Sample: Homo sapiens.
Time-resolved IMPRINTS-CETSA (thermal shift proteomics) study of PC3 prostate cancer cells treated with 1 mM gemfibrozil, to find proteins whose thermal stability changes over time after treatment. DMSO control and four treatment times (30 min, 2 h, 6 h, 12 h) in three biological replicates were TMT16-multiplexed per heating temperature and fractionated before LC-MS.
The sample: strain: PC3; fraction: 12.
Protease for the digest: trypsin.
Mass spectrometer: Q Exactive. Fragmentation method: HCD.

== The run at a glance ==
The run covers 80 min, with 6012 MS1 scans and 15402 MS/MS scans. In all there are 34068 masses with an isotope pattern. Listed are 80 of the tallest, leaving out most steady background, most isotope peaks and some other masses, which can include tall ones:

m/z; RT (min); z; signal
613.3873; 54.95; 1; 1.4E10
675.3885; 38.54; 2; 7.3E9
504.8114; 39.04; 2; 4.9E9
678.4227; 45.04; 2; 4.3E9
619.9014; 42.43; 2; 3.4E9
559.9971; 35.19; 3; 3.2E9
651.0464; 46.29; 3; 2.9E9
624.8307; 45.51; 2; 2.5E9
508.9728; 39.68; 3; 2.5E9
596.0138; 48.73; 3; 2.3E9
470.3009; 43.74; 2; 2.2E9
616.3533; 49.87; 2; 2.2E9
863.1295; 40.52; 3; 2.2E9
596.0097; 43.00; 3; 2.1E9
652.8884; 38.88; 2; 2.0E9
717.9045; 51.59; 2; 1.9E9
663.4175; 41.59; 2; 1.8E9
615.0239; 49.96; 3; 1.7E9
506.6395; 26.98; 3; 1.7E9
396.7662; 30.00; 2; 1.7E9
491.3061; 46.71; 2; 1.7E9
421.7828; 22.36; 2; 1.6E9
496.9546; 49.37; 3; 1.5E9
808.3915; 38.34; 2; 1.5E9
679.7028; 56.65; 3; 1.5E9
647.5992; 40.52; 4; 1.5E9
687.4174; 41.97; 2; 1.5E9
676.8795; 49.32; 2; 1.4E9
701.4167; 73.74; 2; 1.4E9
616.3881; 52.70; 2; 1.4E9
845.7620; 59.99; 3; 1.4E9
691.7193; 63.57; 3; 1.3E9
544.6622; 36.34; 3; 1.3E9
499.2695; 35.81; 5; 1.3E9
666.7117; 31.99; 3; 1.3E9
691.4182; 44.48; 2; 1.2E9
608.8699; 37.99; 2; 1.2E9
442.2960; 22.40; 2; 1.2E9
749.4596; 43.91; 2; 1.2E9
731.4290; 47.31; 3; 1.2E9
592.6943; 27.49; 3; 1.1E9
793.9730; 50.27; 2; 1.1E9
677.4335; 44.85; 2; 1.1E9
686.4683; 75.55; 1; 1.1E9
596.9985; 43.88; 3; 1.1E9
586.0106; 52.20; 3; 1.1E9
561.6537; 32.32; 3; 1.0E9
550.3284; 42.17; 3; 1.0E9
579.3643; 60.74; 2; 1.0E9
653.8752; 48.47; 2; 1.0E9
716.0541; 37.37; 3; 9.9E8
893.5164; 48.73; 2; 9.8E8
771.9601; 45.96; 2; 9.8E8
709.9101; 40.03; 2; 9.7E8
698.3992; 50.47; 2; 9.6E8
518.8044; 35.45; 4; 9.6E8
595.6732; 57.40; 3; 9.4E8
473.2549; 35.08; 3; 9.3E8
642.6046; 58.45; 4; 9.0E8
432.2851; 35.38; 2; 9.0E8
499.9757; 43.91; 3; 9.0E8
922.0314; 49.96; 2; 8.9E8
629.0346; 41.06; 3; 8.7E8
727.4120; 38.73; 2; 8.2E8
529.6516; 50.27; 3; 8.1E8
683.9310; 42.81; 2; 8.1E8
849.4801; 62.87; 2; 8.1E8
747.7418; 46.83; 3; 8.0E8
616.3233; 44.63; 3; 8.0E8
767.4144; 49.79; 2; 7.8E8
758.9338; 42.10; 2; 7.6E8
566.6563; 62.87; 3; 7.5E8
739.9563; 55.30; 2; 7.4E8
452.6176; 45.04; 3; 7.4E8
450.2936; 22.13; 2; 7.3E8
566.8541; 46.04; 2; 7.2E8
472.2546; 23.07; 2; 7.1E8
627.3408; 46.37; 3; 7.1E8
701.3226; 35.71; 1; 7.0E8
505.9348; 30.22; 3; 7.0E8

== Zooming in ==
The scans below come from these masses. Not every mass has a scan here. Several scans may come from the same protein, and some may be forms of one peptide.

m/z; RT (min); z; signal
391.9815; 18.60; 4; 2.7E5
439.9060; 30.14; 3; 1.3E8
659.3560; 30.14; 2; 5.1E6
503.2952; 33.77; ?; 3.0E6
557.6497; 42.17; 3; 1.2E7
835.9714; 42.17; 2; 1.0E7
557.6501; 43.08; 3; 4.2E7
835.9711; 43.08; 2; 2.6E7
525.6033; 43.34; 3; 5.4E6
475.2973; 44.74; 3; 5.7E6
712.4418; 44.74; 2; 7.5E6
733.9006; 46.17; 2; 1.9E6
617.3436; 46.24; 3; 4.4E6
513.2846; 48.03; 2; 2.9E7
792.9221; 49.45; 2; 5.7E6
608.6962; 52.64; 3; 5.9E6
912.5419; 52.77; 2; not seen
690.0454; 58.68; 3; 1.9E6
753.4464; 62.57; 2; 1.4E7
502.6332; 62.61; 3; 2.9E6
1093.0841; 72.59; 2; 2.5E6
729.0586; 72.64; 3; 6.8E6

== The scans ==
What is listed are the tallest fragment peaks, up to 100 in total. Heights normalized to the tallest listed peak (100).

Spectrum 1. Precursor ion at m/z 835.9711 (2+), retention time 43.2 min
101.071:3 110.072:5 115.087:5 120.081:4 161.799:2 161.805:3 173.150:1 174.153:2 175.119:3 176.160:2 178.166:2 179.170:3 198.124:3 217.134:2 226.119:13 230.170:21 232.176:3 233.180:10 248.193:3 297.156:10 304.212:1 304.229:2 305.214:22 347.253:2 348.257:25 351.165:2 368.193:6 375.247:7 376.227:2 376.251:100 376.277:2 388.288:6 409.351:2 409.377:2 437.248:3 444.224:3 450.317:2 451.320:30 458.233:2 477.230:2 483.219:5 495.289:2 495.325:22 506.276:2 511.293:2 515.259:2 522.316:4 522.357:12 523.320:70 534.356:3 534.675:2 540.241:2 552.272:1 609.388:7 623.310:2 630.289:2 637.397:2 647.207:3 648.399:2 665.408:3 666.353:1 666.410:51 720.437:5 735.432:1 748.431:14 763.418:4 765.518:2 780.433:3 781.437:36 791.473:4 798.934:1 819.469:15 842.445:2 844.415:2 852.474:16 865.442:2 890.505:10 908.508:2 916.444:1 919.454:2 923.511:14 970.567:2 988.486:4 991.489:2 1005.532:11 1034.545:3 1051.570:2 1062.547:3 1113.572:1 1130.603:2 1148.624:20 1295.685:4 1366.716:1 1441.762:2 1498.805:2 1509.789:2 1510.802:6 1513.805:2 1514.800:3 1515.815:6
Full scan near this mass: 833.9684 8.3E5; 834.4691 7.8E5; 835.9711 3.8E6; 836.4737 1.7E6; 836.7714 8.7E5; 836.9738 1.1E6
Leading candidate: (+304.21)-AFPQAAN(+0.98)GSAK(+304.21)
Certainty: 99%
Close rivals: n/a
Protein: Acyl-protein thioesterase 2 (LYPLA2, O95372)
Interpreted peaks: {"immonium Q": 101.071, "immonium F": 120.081, "PQ-CO internal": 198.124, "PQ internal": 226.119, "PQA internal": 297.156, "cleaved tag": 305.214, "a1": 348.257, "PQAA internal": 368.193, "b1": 376.251, "FPQA internal": 444.224, "y1": 451.320, "PQAAN(+0.98) internal": 483.219, "a2": 495.325, "y2": 522.357, "b2": 523.320, "PQAAN(+0.98)G internal": 540.241, "y3": 609.388, "y4-H2O": 648.399, "y4": 666.410, "a4": 720.437, "b4": 748.431, "y5": 781.437, "a5": 791.473, "b5": 819.469, "y6": 852.474, "b6": 890.505, "y7": 923.511, "b7": 1005.532, "y8-NH3": 1034.545, "y8": 1051.570, "b8": 1062.547, "y9-H2O": 1130.603, "y9": 1148.624, "y10": 1295.685}

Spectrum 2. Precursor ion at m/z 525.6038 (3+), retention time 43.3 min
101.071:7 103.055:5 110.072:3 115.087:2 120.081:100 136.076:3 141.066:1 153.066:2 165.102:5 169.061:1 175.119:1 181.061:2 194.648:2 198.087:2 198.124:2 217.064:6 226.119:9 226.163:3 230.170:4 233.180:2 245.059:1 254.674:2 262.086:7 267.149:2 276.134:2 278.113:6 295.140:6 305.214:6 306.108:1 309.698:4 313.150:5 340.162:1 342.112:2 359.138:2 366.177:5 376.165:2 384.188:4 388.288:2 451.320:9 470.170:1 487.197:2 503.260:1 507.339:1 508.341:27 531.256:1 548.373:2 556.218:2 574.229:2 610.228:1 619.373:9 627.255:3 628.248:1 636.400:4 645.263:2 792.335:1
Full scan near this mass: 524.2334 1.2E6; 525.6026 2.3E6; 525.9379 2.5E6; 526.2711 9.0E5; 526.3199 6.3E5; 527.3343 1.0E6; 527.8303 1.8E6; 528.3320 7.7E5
Leading candidate: M(+15.99)NPQSAFFQGK(+304.21)
Certainty: 99%
Close rivals: n/a
Protein: Sterol carrier protein 2 (SCP2, P22307)
Interpreted peaks: {"immonium Q": 101.071, "immonium F": 120.081, "b2-CH4SO": 198.087, "PQ-CO internal": 198.124, "PQ internal": 226.119, "y1^2": 226.163, "b2-NH3": 245.059, "y2^2": 254.674, "b2": 262.086, "FQ internal": 276.134, "b3-CH4SO": 295.140, "cleaved tag": 305.214, "PQS internal": 313.150, "NPQ internal": 340.162, "b3-NH3": 342.112, "b3": 359.138, "PQSA internal": 384.188, "y1": 451.320, "b4-NH3": 470.170, "b4": 487.197, "y2": 508.341, "PQSAF internal": 531.256, "b5-H2O": 556.218, "b5": 574.229, "y3-NH3": 619.373, "b6-H2O": 627.255, "y3": 636.400, "b6": 645.263, "b7": 792.335}

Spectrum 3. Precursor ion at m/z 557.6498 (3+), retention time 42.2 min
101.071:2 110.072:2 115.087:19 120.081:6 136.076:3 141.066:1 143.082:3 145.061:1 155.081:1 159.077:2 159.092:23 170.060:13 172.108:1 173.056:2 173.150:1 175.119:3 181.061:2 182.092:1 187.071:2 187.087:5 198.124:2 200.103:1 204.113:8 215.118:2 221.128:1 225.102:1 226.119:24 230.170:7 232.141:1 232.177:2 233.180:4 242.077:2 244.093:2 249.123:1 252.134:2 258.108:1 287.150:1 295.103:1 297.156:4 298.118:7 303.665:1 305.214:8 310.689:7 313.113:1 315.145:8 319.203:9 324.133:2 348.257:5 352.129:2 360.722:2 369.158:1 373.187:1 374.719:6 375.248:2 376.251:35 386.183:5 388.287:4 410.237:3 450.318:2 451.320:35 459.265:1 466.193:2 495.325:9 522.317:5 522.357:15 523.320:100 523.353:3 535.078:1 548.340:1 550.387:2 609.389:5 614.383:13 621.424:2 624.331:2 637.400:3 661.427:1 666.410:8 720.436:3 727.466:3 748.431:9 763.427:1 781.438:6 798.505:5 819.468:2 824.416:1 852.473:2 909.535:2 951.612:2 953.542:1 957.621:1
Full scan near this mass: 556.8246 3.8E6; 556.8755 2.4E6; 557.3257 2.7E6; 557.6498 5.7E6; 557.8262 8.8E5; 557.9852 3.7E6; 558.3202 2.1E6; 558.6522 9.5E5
The same neutral mass as scan 1, at another charge. Shared peaks include that scan's b4, b5, y1, y2, y3, y4, y5 and y6.
Leading candidate: (+304.21)-AFPQAAN(+0.98)GSAK(+304.21)
Certainty: 99%
Close rivals: n/a
Protein: Acyl-protein thioesterase 2 (LYPLA2, O95372)
Interpreted peaks: {"immonium Q": 101.071, "AA-CO internal": 115.087, "immonium F": 120.081, "SA-H2O internal": 141.066, "AA internal": 143.082, "GS internal": 145.061, "SA internal": 159.077, "QA-CO internal": 172.108, "N(+0.98)G internal": 173.056, "AN(+0.98) internal": 187.071, "PQ-CO internal": 198.124, "QA internal": 200.103, "PQ internal": 226.119, "AN(+0.98)G internal": 244.093, "AAN(+0.98) internal": 258.108, "PQA internal": 297.156, "cleaved tag": 305.214, "a1": 348.257, "FPQ internal": 373.187, "b1": 376.251, "y1": 451.320, "a2": 495.325, "y2": 522.357, "b2": 523.320, "y3": 609.389, "y4": 666.410, "a4": 720.436, "b4": 748.431, "y5-H2O": 763.427, "y5": 781.438, "b5": 819.468, "y6": 852.473}

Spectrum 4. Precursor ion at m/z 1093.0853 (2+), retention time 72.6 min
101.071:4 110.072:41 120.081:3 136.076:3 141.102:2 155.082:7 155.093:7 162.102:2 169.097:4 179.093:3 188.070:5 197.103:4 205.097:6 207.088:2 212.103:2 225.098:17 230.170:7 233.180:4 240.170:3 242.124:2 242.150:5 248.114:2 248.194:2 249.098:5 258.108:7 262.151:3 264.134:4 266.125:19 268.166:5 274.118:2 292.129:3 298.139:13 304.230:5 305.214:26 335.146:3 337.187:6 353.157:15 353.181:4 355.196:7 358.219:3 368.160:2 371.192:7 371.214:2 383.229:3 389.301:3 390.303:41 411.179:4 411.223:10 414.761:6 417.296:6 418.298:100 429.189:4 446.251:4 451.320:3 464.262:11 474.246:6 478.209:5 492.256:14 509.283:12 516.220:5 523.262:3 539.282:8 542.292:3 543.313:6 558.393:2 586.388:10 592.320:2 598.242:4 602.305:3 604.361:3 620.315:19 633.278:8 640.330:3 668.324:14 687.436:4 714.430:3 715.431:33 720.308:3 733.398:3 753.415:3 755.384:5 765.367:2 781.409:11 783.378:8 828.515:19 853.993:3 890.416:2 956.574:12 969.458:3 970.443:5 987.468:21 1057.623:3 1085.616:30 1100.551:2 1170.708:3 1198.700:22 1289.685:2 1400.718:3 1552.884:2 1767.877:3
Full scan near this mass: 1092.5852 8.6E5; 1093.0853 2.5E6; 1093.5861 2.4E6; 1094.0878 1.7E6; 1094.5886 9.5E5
Leading candidate: (+304.21)-LPAELQELPGLSHQYW
Certainty: 99%
Close rivals: n/a
Protein: DNA repair nuclease/redox regulator APEX1 (APEX1, P27695)
Interpreted peaks: {"immonium Q": 101.071, "immonium H": 110.072, "immonium Y": 136.076, "PA-CO internal": 141.102, "PG internal": 155.082, "PA internal": 169.097, "SH-CO internal": 197.103, "y1": 205.097, "SH-H2O internal": 207.088, "SH internal": 225.098, "LQ internal": 242.150, "QE internal": 258.108, "QY-CO internal": 264.134, "HQ internal": 266.125, "LPG internal": 268.166, "QY internal": 292.129, "PAE internal": 298.139, "cleaved tag": 305.214, "SHQ-H2O internal": 335.146, "SHQ internal": 353.157, "ELQ-H2O internal": 353.181, "PGLS internal": 355.196, "y2": 368.160, "ELQ internal": 371.192, "a1": 390.303, "PAEL internal": 411.223, "b1": 418.298, "HQY internal": 429.189, "y3-H2O": 478.209, "PGLSH internal": 492.256, "SHQY internal": 516.220, "PAELQ internal": 539.282, "a3": 558.393, "b3": 586.388, "PGLSHQ internal": 620.315, "y4": 633.278, "PAELQE internal": 668.324, "a4": 687.436, "b4": 715.431, "y5": 720.308, "b5": 828.515, "y7": 890.416, "b6": 956.574, "y8-H2O": 969.458, "y8-NH3": 970.443, "y8": 987.468, "a7": 1057.623, "b7": 1085.616, "y9": 1100.551, "a8": 1170.708, "b8": 1198.700, "b12": 1552.884, "y15": 1767.877}

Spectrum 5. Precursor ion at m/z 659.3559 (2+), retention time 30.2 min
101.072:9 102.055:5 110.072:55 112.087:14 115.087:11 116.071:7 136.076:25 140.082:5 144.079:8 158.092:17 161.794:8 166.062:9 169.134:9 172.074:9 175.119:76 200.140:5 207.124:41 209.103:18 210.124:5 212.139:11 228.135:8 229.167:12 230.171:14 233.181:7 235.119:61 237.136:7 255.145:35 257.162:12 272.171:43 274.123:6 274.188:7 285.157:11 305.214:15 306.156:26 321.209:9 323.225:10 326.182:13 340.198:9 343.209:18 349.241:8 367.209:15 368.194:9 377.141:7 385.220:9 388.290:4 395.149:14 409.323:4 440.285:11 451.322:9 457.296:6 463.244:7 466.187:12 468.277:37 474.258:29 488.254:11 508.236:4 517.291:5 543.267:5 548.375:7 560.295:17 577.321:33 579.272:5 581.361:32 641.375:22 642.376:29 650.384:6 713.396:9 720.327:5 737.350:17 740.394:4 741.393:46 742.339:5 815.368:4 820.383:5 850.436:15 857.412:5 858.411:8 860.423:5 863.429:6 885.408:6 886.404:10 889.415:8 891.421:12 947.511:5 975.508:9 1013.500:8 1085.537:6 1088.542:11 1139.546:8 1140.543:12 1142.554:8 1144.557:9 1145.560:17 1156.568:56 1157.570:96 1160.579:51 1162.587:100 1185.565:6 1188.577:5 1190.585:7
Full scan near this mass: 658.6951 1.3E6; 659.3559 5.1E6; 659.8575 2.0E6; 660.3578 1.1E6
Leading candidate: (+304.21)-YIC(+57.02)PHAPR
Certainty: 99%
Close rivals: n/a
Protein: Acyl-protein thioesterase 2 (LYPLA2, O95372)
Interpreted peaks: {"immonium H": 110.072, "immonium R-NH3": 112.087, "immonium Y": 136.076, "y1-NH3": 158.092, "y1": 175.119, "y2-NH3": 255.145, "y2": 272.171, "cleaved tag": 305.214, "PHA internal": 306.156, "y3-NH3": 326.182, "y3": 343.209, "C(+57.02)PH internal": 395.149, "a1": 440.285, "y4-NH3": 463.244, "C(+57.02)PHA internal": 466.187, "b1": 468.277, "b5^2": 488.254, "IC(+57.02)PH internal": 508.236, "y5-NH3": 560.295, "y5": 577.321, "b2": 581.361, "a3": 713.396, "y6-NH3": 720.327, "y6": 737.350, "b3": 741.393, "y7": 850.436, "a5": 947.511, "b5": 975.508}

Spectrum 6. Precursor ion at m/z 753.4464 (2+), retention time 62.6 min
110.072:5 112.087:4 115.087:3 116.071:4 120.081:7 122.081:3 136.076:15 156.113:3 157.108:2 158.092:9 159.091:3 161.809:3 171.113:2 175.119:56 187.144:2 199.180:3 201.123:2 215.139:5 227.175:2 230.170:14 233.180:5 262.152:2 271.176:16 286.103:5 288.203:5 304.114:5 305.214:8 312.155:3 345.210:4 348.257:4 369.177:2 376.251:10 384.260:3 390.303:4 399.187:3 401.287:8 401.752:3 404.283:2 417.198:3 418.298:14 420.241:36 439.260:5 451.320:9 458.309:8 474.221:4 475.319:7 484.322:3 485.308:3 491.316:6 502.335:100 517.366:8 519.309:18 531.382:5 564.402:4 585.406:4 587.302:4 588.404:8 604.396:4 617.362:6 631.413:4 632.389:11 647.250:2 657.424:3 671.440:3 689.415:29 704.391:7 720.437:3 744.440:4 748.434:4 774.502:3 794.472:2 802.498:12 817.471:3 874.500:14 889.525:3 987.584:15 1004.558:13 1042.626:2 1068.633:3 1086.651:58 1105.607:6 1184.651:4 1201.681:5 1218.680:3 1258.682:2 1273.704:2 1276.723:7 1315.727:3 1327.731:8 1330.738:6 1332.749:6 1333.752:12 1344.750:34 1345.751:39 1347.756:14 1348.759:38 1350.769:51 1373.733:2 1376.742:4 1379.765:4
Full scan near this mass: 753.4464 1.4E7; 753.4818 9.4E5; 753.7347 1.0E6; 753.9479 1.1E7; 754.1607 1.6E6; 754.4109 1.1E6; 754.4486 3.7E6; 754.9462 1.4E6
Leading candidate: (+304.21)-DVLGISDTLIR
Certainty: 99%
Close rivals: n/a
Protein: Cystathionine gamma-lyase (CTH, P32929)
Interpreted peaks: {"immonium R-NH3": 112.087, "y1-H2O": 157.108, "y1-NH3": 158.092, "LG internal": 171.113, "y1": 175.119, "TL-CO internal": 187.144, "LI-CO internal": 199.180, "IS internal": 201.123, "TL internal": 215.139, "LI internal": 227.175, "y2-NH3": 271.176, "SDT-H2O internal": 286.103, "y2": 288.203, "SDT internal": 304.114, "cleaved tag": 305.214, "y3-NH3": 384.260, "y3": 401.287, "ISDT internal": 417.198, "b1": 420.241, "y4-H2O": 484.322, "y4-NH3": 485.308, "a2": 491.316, "y4": 502.335, "b2": 519.309, "a3": 604.396, "y5": 617.362, "b3": 632.389, "b4": 689.415, "y6": 704.391, "p-H2O^2": 744.440, "a5": 774.502, "b5": 802.498, "y7": 817.471, "y8": 874.500, "b6": 889.525, "y9": 987.584, "b7": 1004.558, "y10-H2O": 1068.633, "y10": 1086.651, "b8": 1105.607, "b9": 1218.680}

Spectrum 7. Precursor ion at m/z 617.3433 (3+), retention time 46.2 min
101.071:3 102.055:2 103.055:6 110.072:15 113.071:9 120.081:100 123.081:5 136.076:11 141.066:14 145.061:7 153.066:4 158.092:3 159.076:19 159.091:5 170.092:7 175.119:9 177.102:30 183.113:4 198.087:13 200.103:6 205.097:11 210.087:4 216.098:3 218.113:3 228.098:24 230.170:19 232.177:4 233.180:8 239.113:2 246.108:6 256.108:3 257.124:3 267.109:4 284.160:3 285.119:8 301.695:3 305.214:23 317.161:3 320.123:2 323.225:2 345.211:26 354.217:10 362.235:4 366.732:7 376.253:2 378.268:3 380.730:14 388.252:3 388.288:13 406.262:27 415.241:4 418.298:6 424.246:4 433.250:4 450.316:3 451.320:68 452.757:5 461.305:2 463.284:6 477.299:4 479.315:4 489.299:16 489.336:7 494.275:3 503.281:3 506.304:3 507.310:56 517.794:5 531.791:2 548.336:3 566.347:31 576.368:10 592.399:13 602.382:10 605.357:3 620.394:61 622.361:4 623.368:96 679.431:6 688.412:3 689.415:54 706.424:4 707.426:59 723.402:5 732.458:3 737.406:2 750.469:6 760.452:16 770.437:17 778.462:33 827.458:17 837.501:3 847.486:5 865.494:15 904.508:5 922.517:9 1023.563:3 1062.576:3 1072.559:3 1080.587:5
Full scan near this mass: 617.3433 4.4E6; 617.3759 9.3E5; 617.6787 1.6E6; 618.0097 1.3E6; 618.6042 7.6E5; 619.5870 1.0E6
Leading candidate: (+304.21)-TTLSASGTGFGDK(+304.21)
Certainty: 99%
Close rivals: n/a
Protein: Nuclear pore complex protein Nup153 (NUP153, P49790)
Interpreted peaks: {"immonium F": 120.081, "SA-H2O internal": 141.066, "SG internal": 145.061, "SA internal": 159.076, "GF-CO internal": 177.102, "ASG-H2O internal": 198.087, "GF internal": 205.097, "ASG internal": 216.098, "SAS-H2O internal": 228.098, "SAS internal": 246.108, "cleaved tag": 305.214, "FGD internal": 320.123, "a1": 378.268, "b1": 406.262, "y1": 451.320, "a2": 479.315, "b2-H2O": 489.299, "b2": 507.310, "y2-H2O": 548.336, "y2": 566.347, "a3": 592.399, "b3-H2O": 602.382, "y3-H2O": 605.357, "b3": 620.394, "y3": 623.368, "a4": 679.431, "b4-H2O": 689.415, "b4": 707.426, "a5": 750.469, "b5-H2O": 760.452, "y4": 770.437, "b5": 778.462, "y5": 827.458, "a6": 837.501, "b6-H2O": 847.486, "b6": 865.494, "b7-H2O": 904.508, "b7": 922.517, "b8": 1023.563, "b9-H2O": 1062.576, "y8": 1072.559, "b9": 1080.587}

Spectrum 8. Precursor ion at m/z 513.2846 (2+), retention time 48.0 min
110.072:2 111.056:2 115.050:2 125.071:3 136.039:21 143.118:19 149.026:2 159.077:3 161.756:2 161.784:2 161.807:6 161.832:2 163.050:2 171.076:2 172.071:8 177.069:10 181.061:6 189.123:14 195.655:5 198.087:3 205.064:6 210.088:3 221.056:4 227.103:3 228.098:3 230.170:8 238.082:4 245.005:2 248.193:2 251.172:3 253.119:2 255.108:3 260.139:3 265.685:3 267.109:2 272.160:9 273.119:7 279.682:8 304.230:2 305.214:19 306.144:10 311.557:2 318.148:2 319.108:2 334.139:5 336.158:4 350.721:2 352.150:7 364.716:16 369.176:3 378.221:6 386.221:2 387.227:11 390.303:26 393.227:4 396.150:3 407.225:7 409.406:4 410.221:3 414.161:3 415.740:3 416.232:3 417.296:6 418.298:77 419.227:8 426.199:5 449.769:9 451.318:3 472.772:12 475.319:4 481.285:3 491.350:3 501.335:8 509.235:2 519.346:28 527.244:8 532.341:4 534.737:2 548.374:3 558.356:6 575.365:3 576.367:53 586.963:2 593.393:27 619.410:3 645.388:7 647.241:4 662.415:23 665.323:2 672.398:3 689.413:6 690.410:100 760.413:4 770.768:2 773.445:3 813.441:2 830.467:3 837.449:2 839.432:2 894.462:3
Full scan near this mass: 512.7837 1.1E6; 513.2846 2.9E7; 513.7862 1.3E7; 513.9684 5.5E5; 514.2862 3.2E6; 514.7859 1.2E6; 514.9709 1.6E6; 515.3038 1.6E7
Leading candidate: (+304.21)-ITGNM(+15.99)GL
Certainty: 99%
Close rivals: n/a
Protein: Sterol carrier protein 2 (SCP2, P22307)
Interpreted peaks: {"TG internal": 159.077, "GN internal": 172.071, "M(+15.99)G-CO internal": 177.069, "y2": 189.123, "M(+15.99)G internal": 205.064, "TGN-H2O internal": 255.108, "y3-CH4SO": 272.160, "TGN internal": 273.119, "cleaved tag": 305.214, "y3-H2O": 318.148, "GNM(+15.99) internal": 319.108, "y3": 336.158, "a1": 390.303, "b1": 418.298, "p-CH4SO^2": 481.285, "a2": 491.350, "b2-H2O": 501.335, "b2": 519.346, "a3": 548.374, "b3-H2O": 558.356, "b3": 576.367, "a4": 662.415, "b4-H2O": 672.398, "b4": 690.410, "b5-CH4SO": 773.445, "b6-CH4SO": 830.467, "b5": 837.449, "b6": 894.462}

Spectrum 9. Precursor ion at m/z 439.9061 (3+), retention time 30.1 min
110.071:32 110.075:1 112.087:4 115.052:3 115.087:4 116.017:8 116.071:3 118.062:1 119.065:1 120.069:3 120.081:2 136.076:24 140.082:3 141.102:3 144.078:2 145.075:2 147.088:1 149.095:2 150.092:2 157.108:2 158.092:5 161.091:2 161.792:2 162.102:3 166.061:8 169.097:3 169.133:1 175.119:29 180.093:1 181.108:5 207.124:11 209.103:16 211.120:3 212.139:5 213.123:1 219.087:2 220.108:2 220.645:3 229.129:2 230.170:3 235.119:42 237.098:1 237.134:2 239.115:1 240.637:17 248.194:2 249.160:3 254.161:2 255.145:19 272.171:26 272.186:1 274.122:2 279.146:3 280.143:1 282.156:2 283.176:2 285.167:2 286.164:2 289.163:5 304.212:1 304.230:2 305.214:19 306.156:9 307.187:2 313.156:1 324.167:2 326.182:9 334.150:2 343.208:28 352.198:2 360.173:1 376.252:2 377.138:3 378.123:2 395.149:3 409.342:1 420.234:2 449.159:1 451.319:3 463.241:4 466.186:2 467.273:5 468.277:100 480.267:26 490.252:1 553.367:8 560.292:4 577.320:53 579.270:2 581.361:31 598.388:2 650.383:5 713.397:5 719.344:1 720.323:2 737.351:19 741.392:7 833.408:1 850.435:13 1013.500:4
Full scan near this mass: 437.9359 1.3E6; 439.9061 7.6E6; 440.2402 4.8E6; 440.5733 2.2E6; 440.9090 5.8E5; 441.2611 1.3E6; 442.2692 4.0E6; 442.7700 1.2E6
Same neutral mass as scan 5, in a different charge state and at about the same time. The peaks in common include that scan's b2, b3, y1, y2, y3, y5, y6 and y7.
Leading candidate: (+304.21)-YIC(+57.02)PHAPR
Certainty: 99%
Close rivals: n/a
Protein: Acyl-protein thioesterase 2 (LYPLA2, O95372)
Interpreted peaks: {"immonium H": 110.071, "immonium R-NH3": 112.087, "immonium Y": 136.076, "AP-CO internal": 141.102, "y1-H2O": 157.108, "y1-NH3": 158.092, "AP internal": 169.097, "y1": 175.119, "HA-CO internal": 181.108, "PH-CO internal": 207.124, "HA internal": 209.103, "PH internal": 235.119, "y4^2": 240.637, "y2-H2O": 254.161, "y2-NH3": 255.145, "y2": 272.171, "IC(+57.02) internal": 274.122, "y5^2": 289.163, "cleaved tag": 305.214, "PHA internal": 306.156, "y3-NH3": 326.182, "y3": 343.208, "C(+57.02)PH internal": 395.149, "y4-NH3": 463.241, "C(+57.02)PHA internal": 466.186, "b1": 468.277, "y4": 480.267, "a2": 553.367, "y5-NH3": 560.292, "y5": 577.320, "b2": 581.361, "a3": 713.397, "y6-NH3": 720.323, "y6": 737.351, "b3": 741.392, "y7-NH3": 833.408, "y7": 850.435}

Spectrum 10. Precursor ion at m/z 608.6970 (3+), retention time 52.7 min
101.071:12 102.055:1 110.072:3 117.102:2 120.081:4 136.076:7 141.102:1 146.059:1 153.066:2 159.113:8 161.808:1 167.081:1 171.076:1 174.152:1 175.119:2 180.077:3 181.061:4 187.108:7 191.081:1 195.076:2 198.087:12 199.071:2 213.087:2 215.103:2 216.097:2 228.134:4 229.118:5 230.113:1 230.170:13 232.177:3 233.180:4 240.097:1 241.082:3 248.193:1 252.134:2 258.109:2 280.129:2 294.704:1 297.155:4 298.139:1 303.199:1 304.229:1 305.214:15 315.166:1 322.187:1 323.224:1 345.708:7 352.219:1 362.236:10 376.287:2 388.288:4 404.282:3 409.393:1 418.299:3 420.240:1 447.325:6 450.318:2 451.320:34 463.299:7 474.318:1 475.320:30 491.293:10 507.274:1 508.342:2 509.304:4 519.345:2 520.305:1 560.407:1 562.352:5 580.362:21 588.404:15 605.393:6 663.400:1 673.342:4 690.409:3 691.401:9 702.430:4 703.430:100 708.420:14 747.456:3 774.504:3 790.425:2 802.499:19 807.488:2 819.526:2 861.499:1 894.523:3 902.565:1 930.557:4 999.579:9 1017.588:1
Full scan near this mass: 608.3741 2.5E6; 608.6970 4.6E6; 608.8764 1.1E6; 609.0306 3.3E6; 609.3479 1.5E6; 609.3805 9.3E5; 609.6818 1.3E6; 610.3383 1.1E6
Leading candidate: (+304.21)-GILDVQSVQEK(+304.21)
Certainty: 99%
Close rivals: n/a
Protein: Small VCP/p97-interacting protein (SVIP, Q8NHG7)
Interpreted peaks: {"immonium Q": 101.071, "immonium E": 102.055, "SV-CO internal": 159.113, "SV internal": 187.108, "QS-H2O internal": 198.087, "DV internal": 215.103, "QS internal": 216.097, "VQ internal": 228.134, "LD internal": 229.118, "QE-CO internal": 230.113, "QE-H2O internal": 240.097, "QE internal": 258.109, "VQS-H2O internal": 297.155, "cleaved tag": 305.214, "VQS internal": 315.166, "y3-H2O^2": 345.708, "b1": 362.236, "a2": 447.325, "y1": 451.320, "b2": 475.320, "a3": 560.407, "y2-H2O": 562.352, "y2": 580.362, "b3": 588.404, "y3-H2O": 690.409, "y3-NH3": 691.401, "b4": 703.430, "y3": 708.420, "a5": 774.504, "b5": 802.499, "y4": 807.488, "y5": 894.523, "a6": 902.565, "b6": 930.557, "b7-H2O": 999.579, "b7": 1017.588}

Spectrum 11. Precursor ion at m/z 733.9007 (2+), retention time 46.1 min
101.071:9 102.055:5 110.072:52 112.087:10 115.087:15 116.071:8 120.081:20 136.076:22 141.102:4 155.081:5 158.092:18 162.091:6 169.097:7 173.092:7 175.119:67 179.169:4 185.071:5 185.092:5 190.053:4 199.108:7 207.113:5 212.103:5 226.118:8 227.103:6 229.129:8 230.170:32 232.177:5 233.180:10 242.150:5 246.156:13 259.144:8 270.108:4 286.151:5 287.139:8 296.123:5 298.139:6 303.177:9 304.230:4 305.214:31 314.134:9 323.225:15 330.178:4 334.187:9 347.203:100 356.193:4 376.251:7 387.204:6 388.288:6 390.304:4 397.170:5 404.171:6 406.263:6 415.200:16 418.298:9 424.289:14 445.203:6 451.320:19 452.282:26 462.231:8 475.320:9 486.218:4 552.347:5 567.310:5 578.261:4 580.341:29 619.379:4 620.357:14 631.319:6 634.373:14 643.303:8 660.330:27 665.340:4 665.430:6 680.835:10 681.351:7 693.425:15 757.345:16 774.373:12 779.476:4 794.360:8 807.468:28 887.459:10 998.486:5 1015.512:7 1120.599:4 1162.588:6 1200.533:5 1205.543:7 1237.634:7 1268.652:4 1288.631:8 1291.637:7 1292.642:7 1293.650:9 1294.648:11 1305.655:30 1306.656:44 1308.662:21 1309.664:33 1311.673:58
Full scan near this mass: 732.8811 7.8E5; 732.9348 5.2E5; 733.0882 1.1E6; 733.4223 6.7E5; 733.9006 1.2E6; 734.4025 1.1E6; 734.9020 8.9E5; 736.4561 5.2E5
Leading candidate: (+304.21)-FQLNPTDTAR
Certainty: 99%
Close rivals: n/a
Protein: Cytosolic iron-sulfur assembly component 3 (CIAO3, Q9H6Q4)
Interpreted peaks: {"immonium Q": 101.071, "immonium R-NH3": 112.087, "immonium F": 120.081, "y1-NH3": 158.092, "y1": 175.119, "y2-NH3": 229.129, "y2": 246.156, "PTD-H2O internal": 296.123, "cleaved tag": 305.214, "PTD internal": 314.134, "y3-NH3": 330.178, "y3": 347.203, "QLN internal": 356.193, "a1": 424.289, "y4-NH3": 445.203, "b1": 452.282, "y4": 462.231, "PTDTA internal": 486.218, "a2": 552.347, "b2": 580.341, "y6-NH3": 643.303, "y6": 660.330, "a3": 665.430, "b3": 693.425, "y7-NH3": 757.345, "y7": 774.373, "a4": 779.476, "b4": 807.468, "y8": 887.459, "y9-NH3": 998.486, "y9": 1015.512, "b7": 1120.599}

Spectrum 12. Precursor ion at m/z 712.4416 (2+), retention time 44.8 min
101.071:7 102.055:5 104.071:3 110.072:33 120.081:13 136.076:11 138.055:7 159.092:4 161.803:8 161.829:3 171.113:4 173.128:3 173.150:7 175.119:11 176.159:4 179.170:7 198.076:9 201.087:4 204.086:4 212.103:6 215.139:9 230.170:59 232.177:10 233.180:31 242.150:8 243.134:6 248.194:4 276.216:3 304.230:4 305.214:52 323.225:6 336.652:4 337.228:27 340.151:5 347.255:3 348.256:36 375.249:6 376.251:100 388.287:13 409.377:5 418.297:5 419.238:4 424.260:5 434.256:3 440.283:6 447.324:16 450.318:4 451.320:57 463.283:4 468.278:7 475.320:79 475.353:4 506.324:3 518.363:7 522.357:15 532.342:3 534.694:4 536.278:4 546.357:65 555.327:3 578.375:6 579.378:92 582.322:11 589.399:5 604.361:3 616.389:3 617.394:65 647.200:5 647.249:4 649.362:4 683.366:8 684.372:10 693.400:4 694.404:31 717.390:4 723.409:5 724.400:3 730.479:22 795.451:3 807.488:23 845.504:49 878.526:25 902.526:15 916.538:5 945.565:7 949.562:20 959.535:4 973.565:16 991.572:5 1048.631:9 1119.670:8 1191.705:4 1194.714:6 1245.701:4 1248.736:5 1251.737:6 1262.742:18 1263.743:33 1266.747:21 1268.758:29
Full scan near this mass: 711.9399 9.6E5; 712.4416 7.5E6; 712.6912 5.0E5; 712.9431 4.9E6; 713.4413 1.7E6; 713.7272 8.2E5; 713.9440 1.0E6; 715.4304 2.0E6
Leading candidate: (+304.21)-AVAALDGAK(+304.21)
Certainty: 99%
Close rivals: n/a
Protein: Cystathionine gamma-lyase (CTH, P32929)
Interpreted peaks: {"VA internal": 171.113, "VAA internal": 242.150, "cleaved tag": 305.214, "a1": 348.256, "b1": 376.251, "a2": 447.324, "y1": 451.320, "b2": 475.320, "a3": 518.363, "y2": 522.357, "b3": 546.357, "y3": 579.378, "a4": 589.399, "b4": 617.394, "y4": 694.404, "b5": 730.479, "y5": 807.488, "b6": 845.504, "y6": 878.526, "b7": 902.526, "a8": 945.565, "y7": 949.562, "b8": 973.565, "y8": 1048.631}

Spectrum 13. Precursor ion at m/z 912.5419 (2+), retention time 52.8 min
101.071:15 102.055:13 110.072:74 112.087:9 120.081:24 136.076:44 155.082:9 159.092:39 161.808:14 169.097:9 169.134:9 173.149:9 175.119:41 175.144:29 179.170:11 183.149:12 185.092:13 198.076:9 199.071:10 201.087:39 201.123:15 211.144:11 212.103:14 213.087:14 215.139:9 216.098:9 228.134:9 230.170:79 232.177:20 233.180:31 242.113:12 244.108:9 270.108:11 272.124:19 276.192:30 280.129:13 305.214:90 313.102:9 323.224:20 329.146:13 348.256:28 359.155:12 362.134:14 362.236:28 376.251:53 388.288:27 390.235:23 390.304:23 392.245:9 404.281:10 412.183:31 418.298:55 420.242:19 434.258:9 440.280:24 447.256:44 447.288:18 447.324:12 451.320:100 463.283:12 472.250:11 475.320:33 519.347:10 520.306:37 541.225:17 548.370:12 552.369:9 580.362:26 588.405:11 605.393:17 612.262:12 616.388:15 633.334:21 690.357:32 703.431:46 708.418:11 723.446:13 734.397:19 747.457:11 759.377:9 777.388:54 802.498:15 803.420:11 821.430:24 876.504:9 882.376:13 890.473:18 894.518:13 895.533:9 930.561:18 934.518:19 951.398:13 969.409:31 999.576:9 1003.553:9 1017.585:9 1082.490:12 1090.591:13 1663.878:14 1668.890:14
The same neutral mass as scan 10, in a different charge state and at about the same time. The peaks in common include that scan's b4, b5, b6, b7, y1, y2, y3 and y5.
Leading candidate: (+304.21)-GILDVQSVQEK(+304.21)
Certainty: 99%
Close rivals: n/a
Protein: Small VCP/p97-interacting protein (SVIP, Q8NHG7)
Interpreted peaks: {"immonium Q": 101.071, "immonium E": 102.055, "cleaved tag": 305.214, "b1": 362.236, "a2": 447.324, "y1": 451.320, "b2": 475.320, "y2": 580.362, "b3": 588.405, "b4": 703.431, "y3": 708.418, "b5": 802.498, "y5-H2O": 876.504, "y5": 894.518, "b6": 930.561, "b7-H2O": 999.576, "b7": 1017.585}

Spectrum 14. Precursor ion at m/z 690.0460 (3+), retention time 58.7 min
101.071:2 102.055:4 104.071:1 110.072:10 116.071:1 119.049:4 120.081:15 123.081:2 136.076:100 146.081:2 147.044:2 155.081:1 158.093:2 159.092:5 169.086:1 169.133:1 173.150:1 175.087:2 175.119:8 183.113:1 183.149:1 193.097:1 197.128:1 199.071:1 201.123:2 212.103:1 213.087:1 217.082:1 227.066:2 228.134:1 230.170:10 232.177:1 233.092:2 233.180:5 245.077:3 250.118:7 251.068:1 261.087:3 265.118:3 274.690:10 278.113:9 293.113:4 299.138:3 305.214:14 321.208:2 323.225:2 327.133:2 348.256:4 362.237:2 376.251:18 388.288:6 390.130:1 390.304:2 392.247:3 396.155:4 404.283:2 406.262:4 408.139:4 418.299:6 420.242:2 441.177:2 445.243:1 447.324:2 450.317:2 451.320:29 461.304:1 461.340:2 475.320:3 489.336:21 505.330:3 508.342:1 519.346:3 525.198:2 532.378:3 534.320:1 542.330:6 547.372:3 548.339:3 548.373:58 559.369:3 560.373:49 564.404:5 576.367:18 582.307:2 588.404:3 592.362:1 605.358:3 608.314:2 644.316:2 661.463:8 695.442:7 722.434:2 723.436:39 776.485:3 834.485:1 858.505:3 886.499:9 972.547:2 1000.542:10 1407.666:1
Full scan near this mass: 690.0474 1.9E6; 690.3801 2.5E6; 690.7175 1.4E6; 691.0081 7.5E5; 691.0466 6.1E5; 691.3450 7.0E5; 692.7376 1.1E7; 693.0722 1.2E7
Leading candidate: (+304.21)-ALAYYNYEDLPK(+304.21)
Certainty: 99%
Close rivals: n/a
Protein: Acyl-coenzyme A thioesterase 1 (ACOT1, Q86TX2) (or a close relative)
Interpreted peaks: {"immonium E": 102.055, "immonium Y": 136.076, "ED-CO internal": 217.082, "ED-H2O internal": 227.066, "ED internal": 245.077, "YN-CO internal": 250.118, "YE-CO internal": 265.118, "y2^2": 274.690, "YN internal": 278.113, "YE internal": 293.113, "YY-CO internal": 299.138, "cleaved tag": 305.214, "YY internal": 327.133, "a1": 348.256, "b1": 376.251, "YED-H2O internal": 390.130, "YED internal": 408.139, "YYN internal": 441.177, "y1": 451.320, "a2": 461.340, "b2": 489.336, "a3": 532.378, "y2": 548.373, "b3": 560.373, "y3": 661.463, "a4": 695.442, "b4": 723.436, "y4": 776.485, "a5": 858.505, "b5": 886.499, "a6": 972.547, "b6": 1000.542, "b9": 1407.666}

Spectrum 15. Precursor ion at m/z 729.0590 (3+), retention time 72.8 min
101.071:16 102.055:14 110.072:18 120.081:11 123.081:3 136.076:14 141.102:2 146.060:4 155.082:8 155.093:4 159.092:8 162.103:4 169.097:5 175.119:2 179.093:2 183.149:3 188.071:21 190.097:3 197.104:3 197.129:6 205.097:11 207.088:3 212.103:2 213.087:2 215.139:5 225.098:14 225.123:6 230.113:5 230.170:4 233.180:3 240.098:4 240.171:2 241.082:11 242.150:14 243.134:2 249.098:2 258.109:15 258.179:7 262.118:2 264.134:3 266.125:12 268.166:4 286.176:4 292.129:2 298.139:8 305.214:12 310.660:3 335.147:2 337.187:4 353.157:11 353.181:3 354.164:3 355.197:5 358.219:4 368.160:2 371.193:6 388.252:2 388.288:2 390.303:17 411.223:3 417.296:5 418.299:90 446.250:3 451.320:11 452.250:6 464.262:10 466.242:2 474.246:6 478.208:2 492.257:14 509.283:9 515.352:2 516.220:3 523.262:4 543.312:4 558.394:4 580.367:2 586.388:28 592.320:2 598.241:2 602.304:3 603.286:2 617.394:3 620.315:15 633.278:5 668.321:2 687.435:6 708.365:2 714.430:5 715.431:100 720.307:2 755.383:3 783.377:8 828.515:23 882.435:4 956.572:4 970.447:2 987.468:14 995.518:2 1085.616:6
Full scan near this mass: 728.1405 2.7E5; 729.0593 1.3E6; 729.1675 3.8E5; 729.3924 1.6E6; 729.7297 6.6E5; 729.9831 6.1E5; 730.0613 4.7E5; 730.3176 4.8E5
The same neutral mass as scan 4, at another charge and at about the same time. Shared peaks include that scan's b5, b6, b7, y1, y2, y4, y5 and y8.
Leading candidate: (+304.21)-LPAELQELPGLSHQYW
Certainty: 99%
Close rivals: n/a
Protein: DNA repair nuclease/redox regulator APEX1 (APEX1, P27695)
Interpreted peaks: {"immonium Q": 101.071, "immonium E": 102.055, "immonium H": 110.072, "immonium Y": 136.076, "PA-CO internal": 141.102, "PG internal": 155.082, "immonium W": 159.092, "PA internal": 169.097, "SH-CO internal": 197.104, "y1": 205.097, "SH-H2O internal": 207.088, "EL-CO internal": 215.139, "SH internal": 225.098, "EL-H2O internal": 225.123, "QE-CO internal": 230.113, "QE-H2O internal": 240.098, "LQ internal": 242.150, "EL internal": 243.134, "QE internal": 258.109, "QY-CO internal": 264.134, "HQ internal": 266.125, "LPG internal": 268.166, "QY internal": 292.129, "PAE internal": 298.139, "cleaved tag": 305.214, "SHQ-H2O internal": 335.147, "SHQ internal": 353.157, "ELQ-H2O internal": 353.181, "PGLS internal": 355.197, "y2": 368.160, "ELQ internal": 371.193, "a1": 390.303, "PAEL internal": 411.223, "b1": 418.299, "LSHQ internal": 466.242, "y3-H2O": 478.208, "PGLSH internal": 492.257, "b2": 515.352, "SHQY internal": 516.220, "a3": 558.394, "b3": 586.388, "PGLSHQ internal": 620.315, "y4": 633.278, "PAELQE internal": 668.321, "a4": 687.435, "b4": 715.431, "y5": 720.307, "b5": 828.515, "b6": 956.572, "y8-NH3": 970.447, "y8": 987.468, "b7": 1085.616}

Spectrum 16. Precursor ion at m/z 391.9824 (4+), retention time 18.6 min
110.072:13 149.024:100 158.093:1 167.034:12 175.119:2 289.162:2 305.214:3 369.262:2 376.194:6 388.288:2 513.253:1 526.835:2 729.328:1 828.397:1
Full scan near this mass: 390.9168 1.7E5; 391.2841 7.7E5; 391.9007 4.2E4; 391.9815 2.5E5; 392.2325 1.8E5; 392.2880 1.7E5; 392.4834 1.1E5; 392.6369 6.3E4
Leading candidate: (+304.21)-K(+304.21)VSEHSGGR
Certainty: 99%
Close rivals: n/a
Protein: Thioredoxin domain-containing protein 5 (TXNDC5, Q8NBS9)
Interpreted peaks: {"immonium H": 110.072, "y1-NH3": 158.093, "y1": 175.119, "y3": 289.162, "cleaved tag": 305.214, "b1^2": 369.262, "y4": 376.194, "y5": 513.253, "b4^2": 526.835, "y7": 729.328, "y8": 828.397}

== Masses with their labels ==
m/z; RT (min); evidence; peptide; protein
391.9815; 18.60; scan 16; (+304.21)-K(+304.21)VSEHSGGR; TXNDC5
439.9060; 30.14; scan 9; (+304.21)-YIC(+57.02)PHAPR; LYPLA2
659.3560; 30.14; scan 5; (+304.21)-YIC(+57.02)PHAPR; LYPLA2
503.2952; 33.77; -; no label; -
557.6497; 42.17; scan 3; (+304.21)-AFPQAAN(+0.98)GSAK(+304.21); LYPLA2
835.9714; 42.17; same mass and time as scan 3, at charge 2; (+304.21)-AFPQAAN(+0.98)GSAK(+304.21); LYPLA2
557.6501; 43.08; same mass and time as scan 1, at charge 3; (+304.21)-AFPQAAN(+0.98)GSAK(+304.21); LYPLA2
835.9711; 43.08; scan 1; (+304.21)-AFPQAAN(+0.98)GSAK(+304.21); LYPLA2
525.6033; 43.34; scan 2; M(+15.99)NPQSAFFQGK(+304.21); SCP2
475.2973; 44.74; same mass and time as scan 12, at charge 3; (+304.21)-AVAALDGAK(+304.21); CTH
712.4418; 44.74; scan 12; (+304.21)-AVAALDGAK(+304.21); CTH
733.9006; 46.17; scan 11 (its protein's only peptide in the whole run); (+304.21)-FQLNPTDTAR; CIAO3 (rests on one peptide)
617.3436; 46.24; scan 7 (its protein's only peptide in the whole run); (+304.21)-TTLSASGTGFGDK(+304.21); NUP153 (rests on one peptide)
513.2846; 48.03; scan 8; (+304.21)-ITGNM(+15.99)GL; SCP2
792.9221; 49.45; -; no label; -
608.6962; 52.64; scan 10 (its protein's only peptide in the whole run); (+304.21)-GILDVQSVQEK(+304.21); SVIP (rests on one peptide)
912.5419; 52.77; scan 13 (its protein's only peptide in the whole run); (+304.21)-GILDVQSVQEK(+304.21); SVIP (rests on one peptide)
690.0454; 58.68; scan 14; (+304.21)-ALAYYNYEDLPK(+304.21); ACOT1 (or a close relative)
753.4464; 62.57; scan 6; (+304.21)-DVLGISDTLIR; CTH
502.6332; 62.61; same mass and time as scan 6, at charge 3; (+304.21)-DVLGISDTLIR; CTH
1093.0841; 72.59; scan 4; (+304.21)-LPAELQELPGLSHQYW; APEX1
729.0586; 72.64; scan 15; (+304.21)-LPAELQELPGLSHQYW; APEX1

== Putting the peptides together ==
- Scans 1, 3, 5 and 9: 2 peptides of Acyl-protein thioesterase 2 (LYPLA2, O95372). These scans cover residues 54-61 and 154-164 of its 231 residues.
- Scans 2 and 8: 2 peptides of Sterol carrier protein 2 (SCP2, P22307). These scans cover residues 512-522 and 525-531 of its 547 residues.
- Scans 6 and 12: 2 peptides of Cystathionine gamma-lyase (CTH, P32929). These scans cover residues 74-82 and 365-375 of its 405 residues.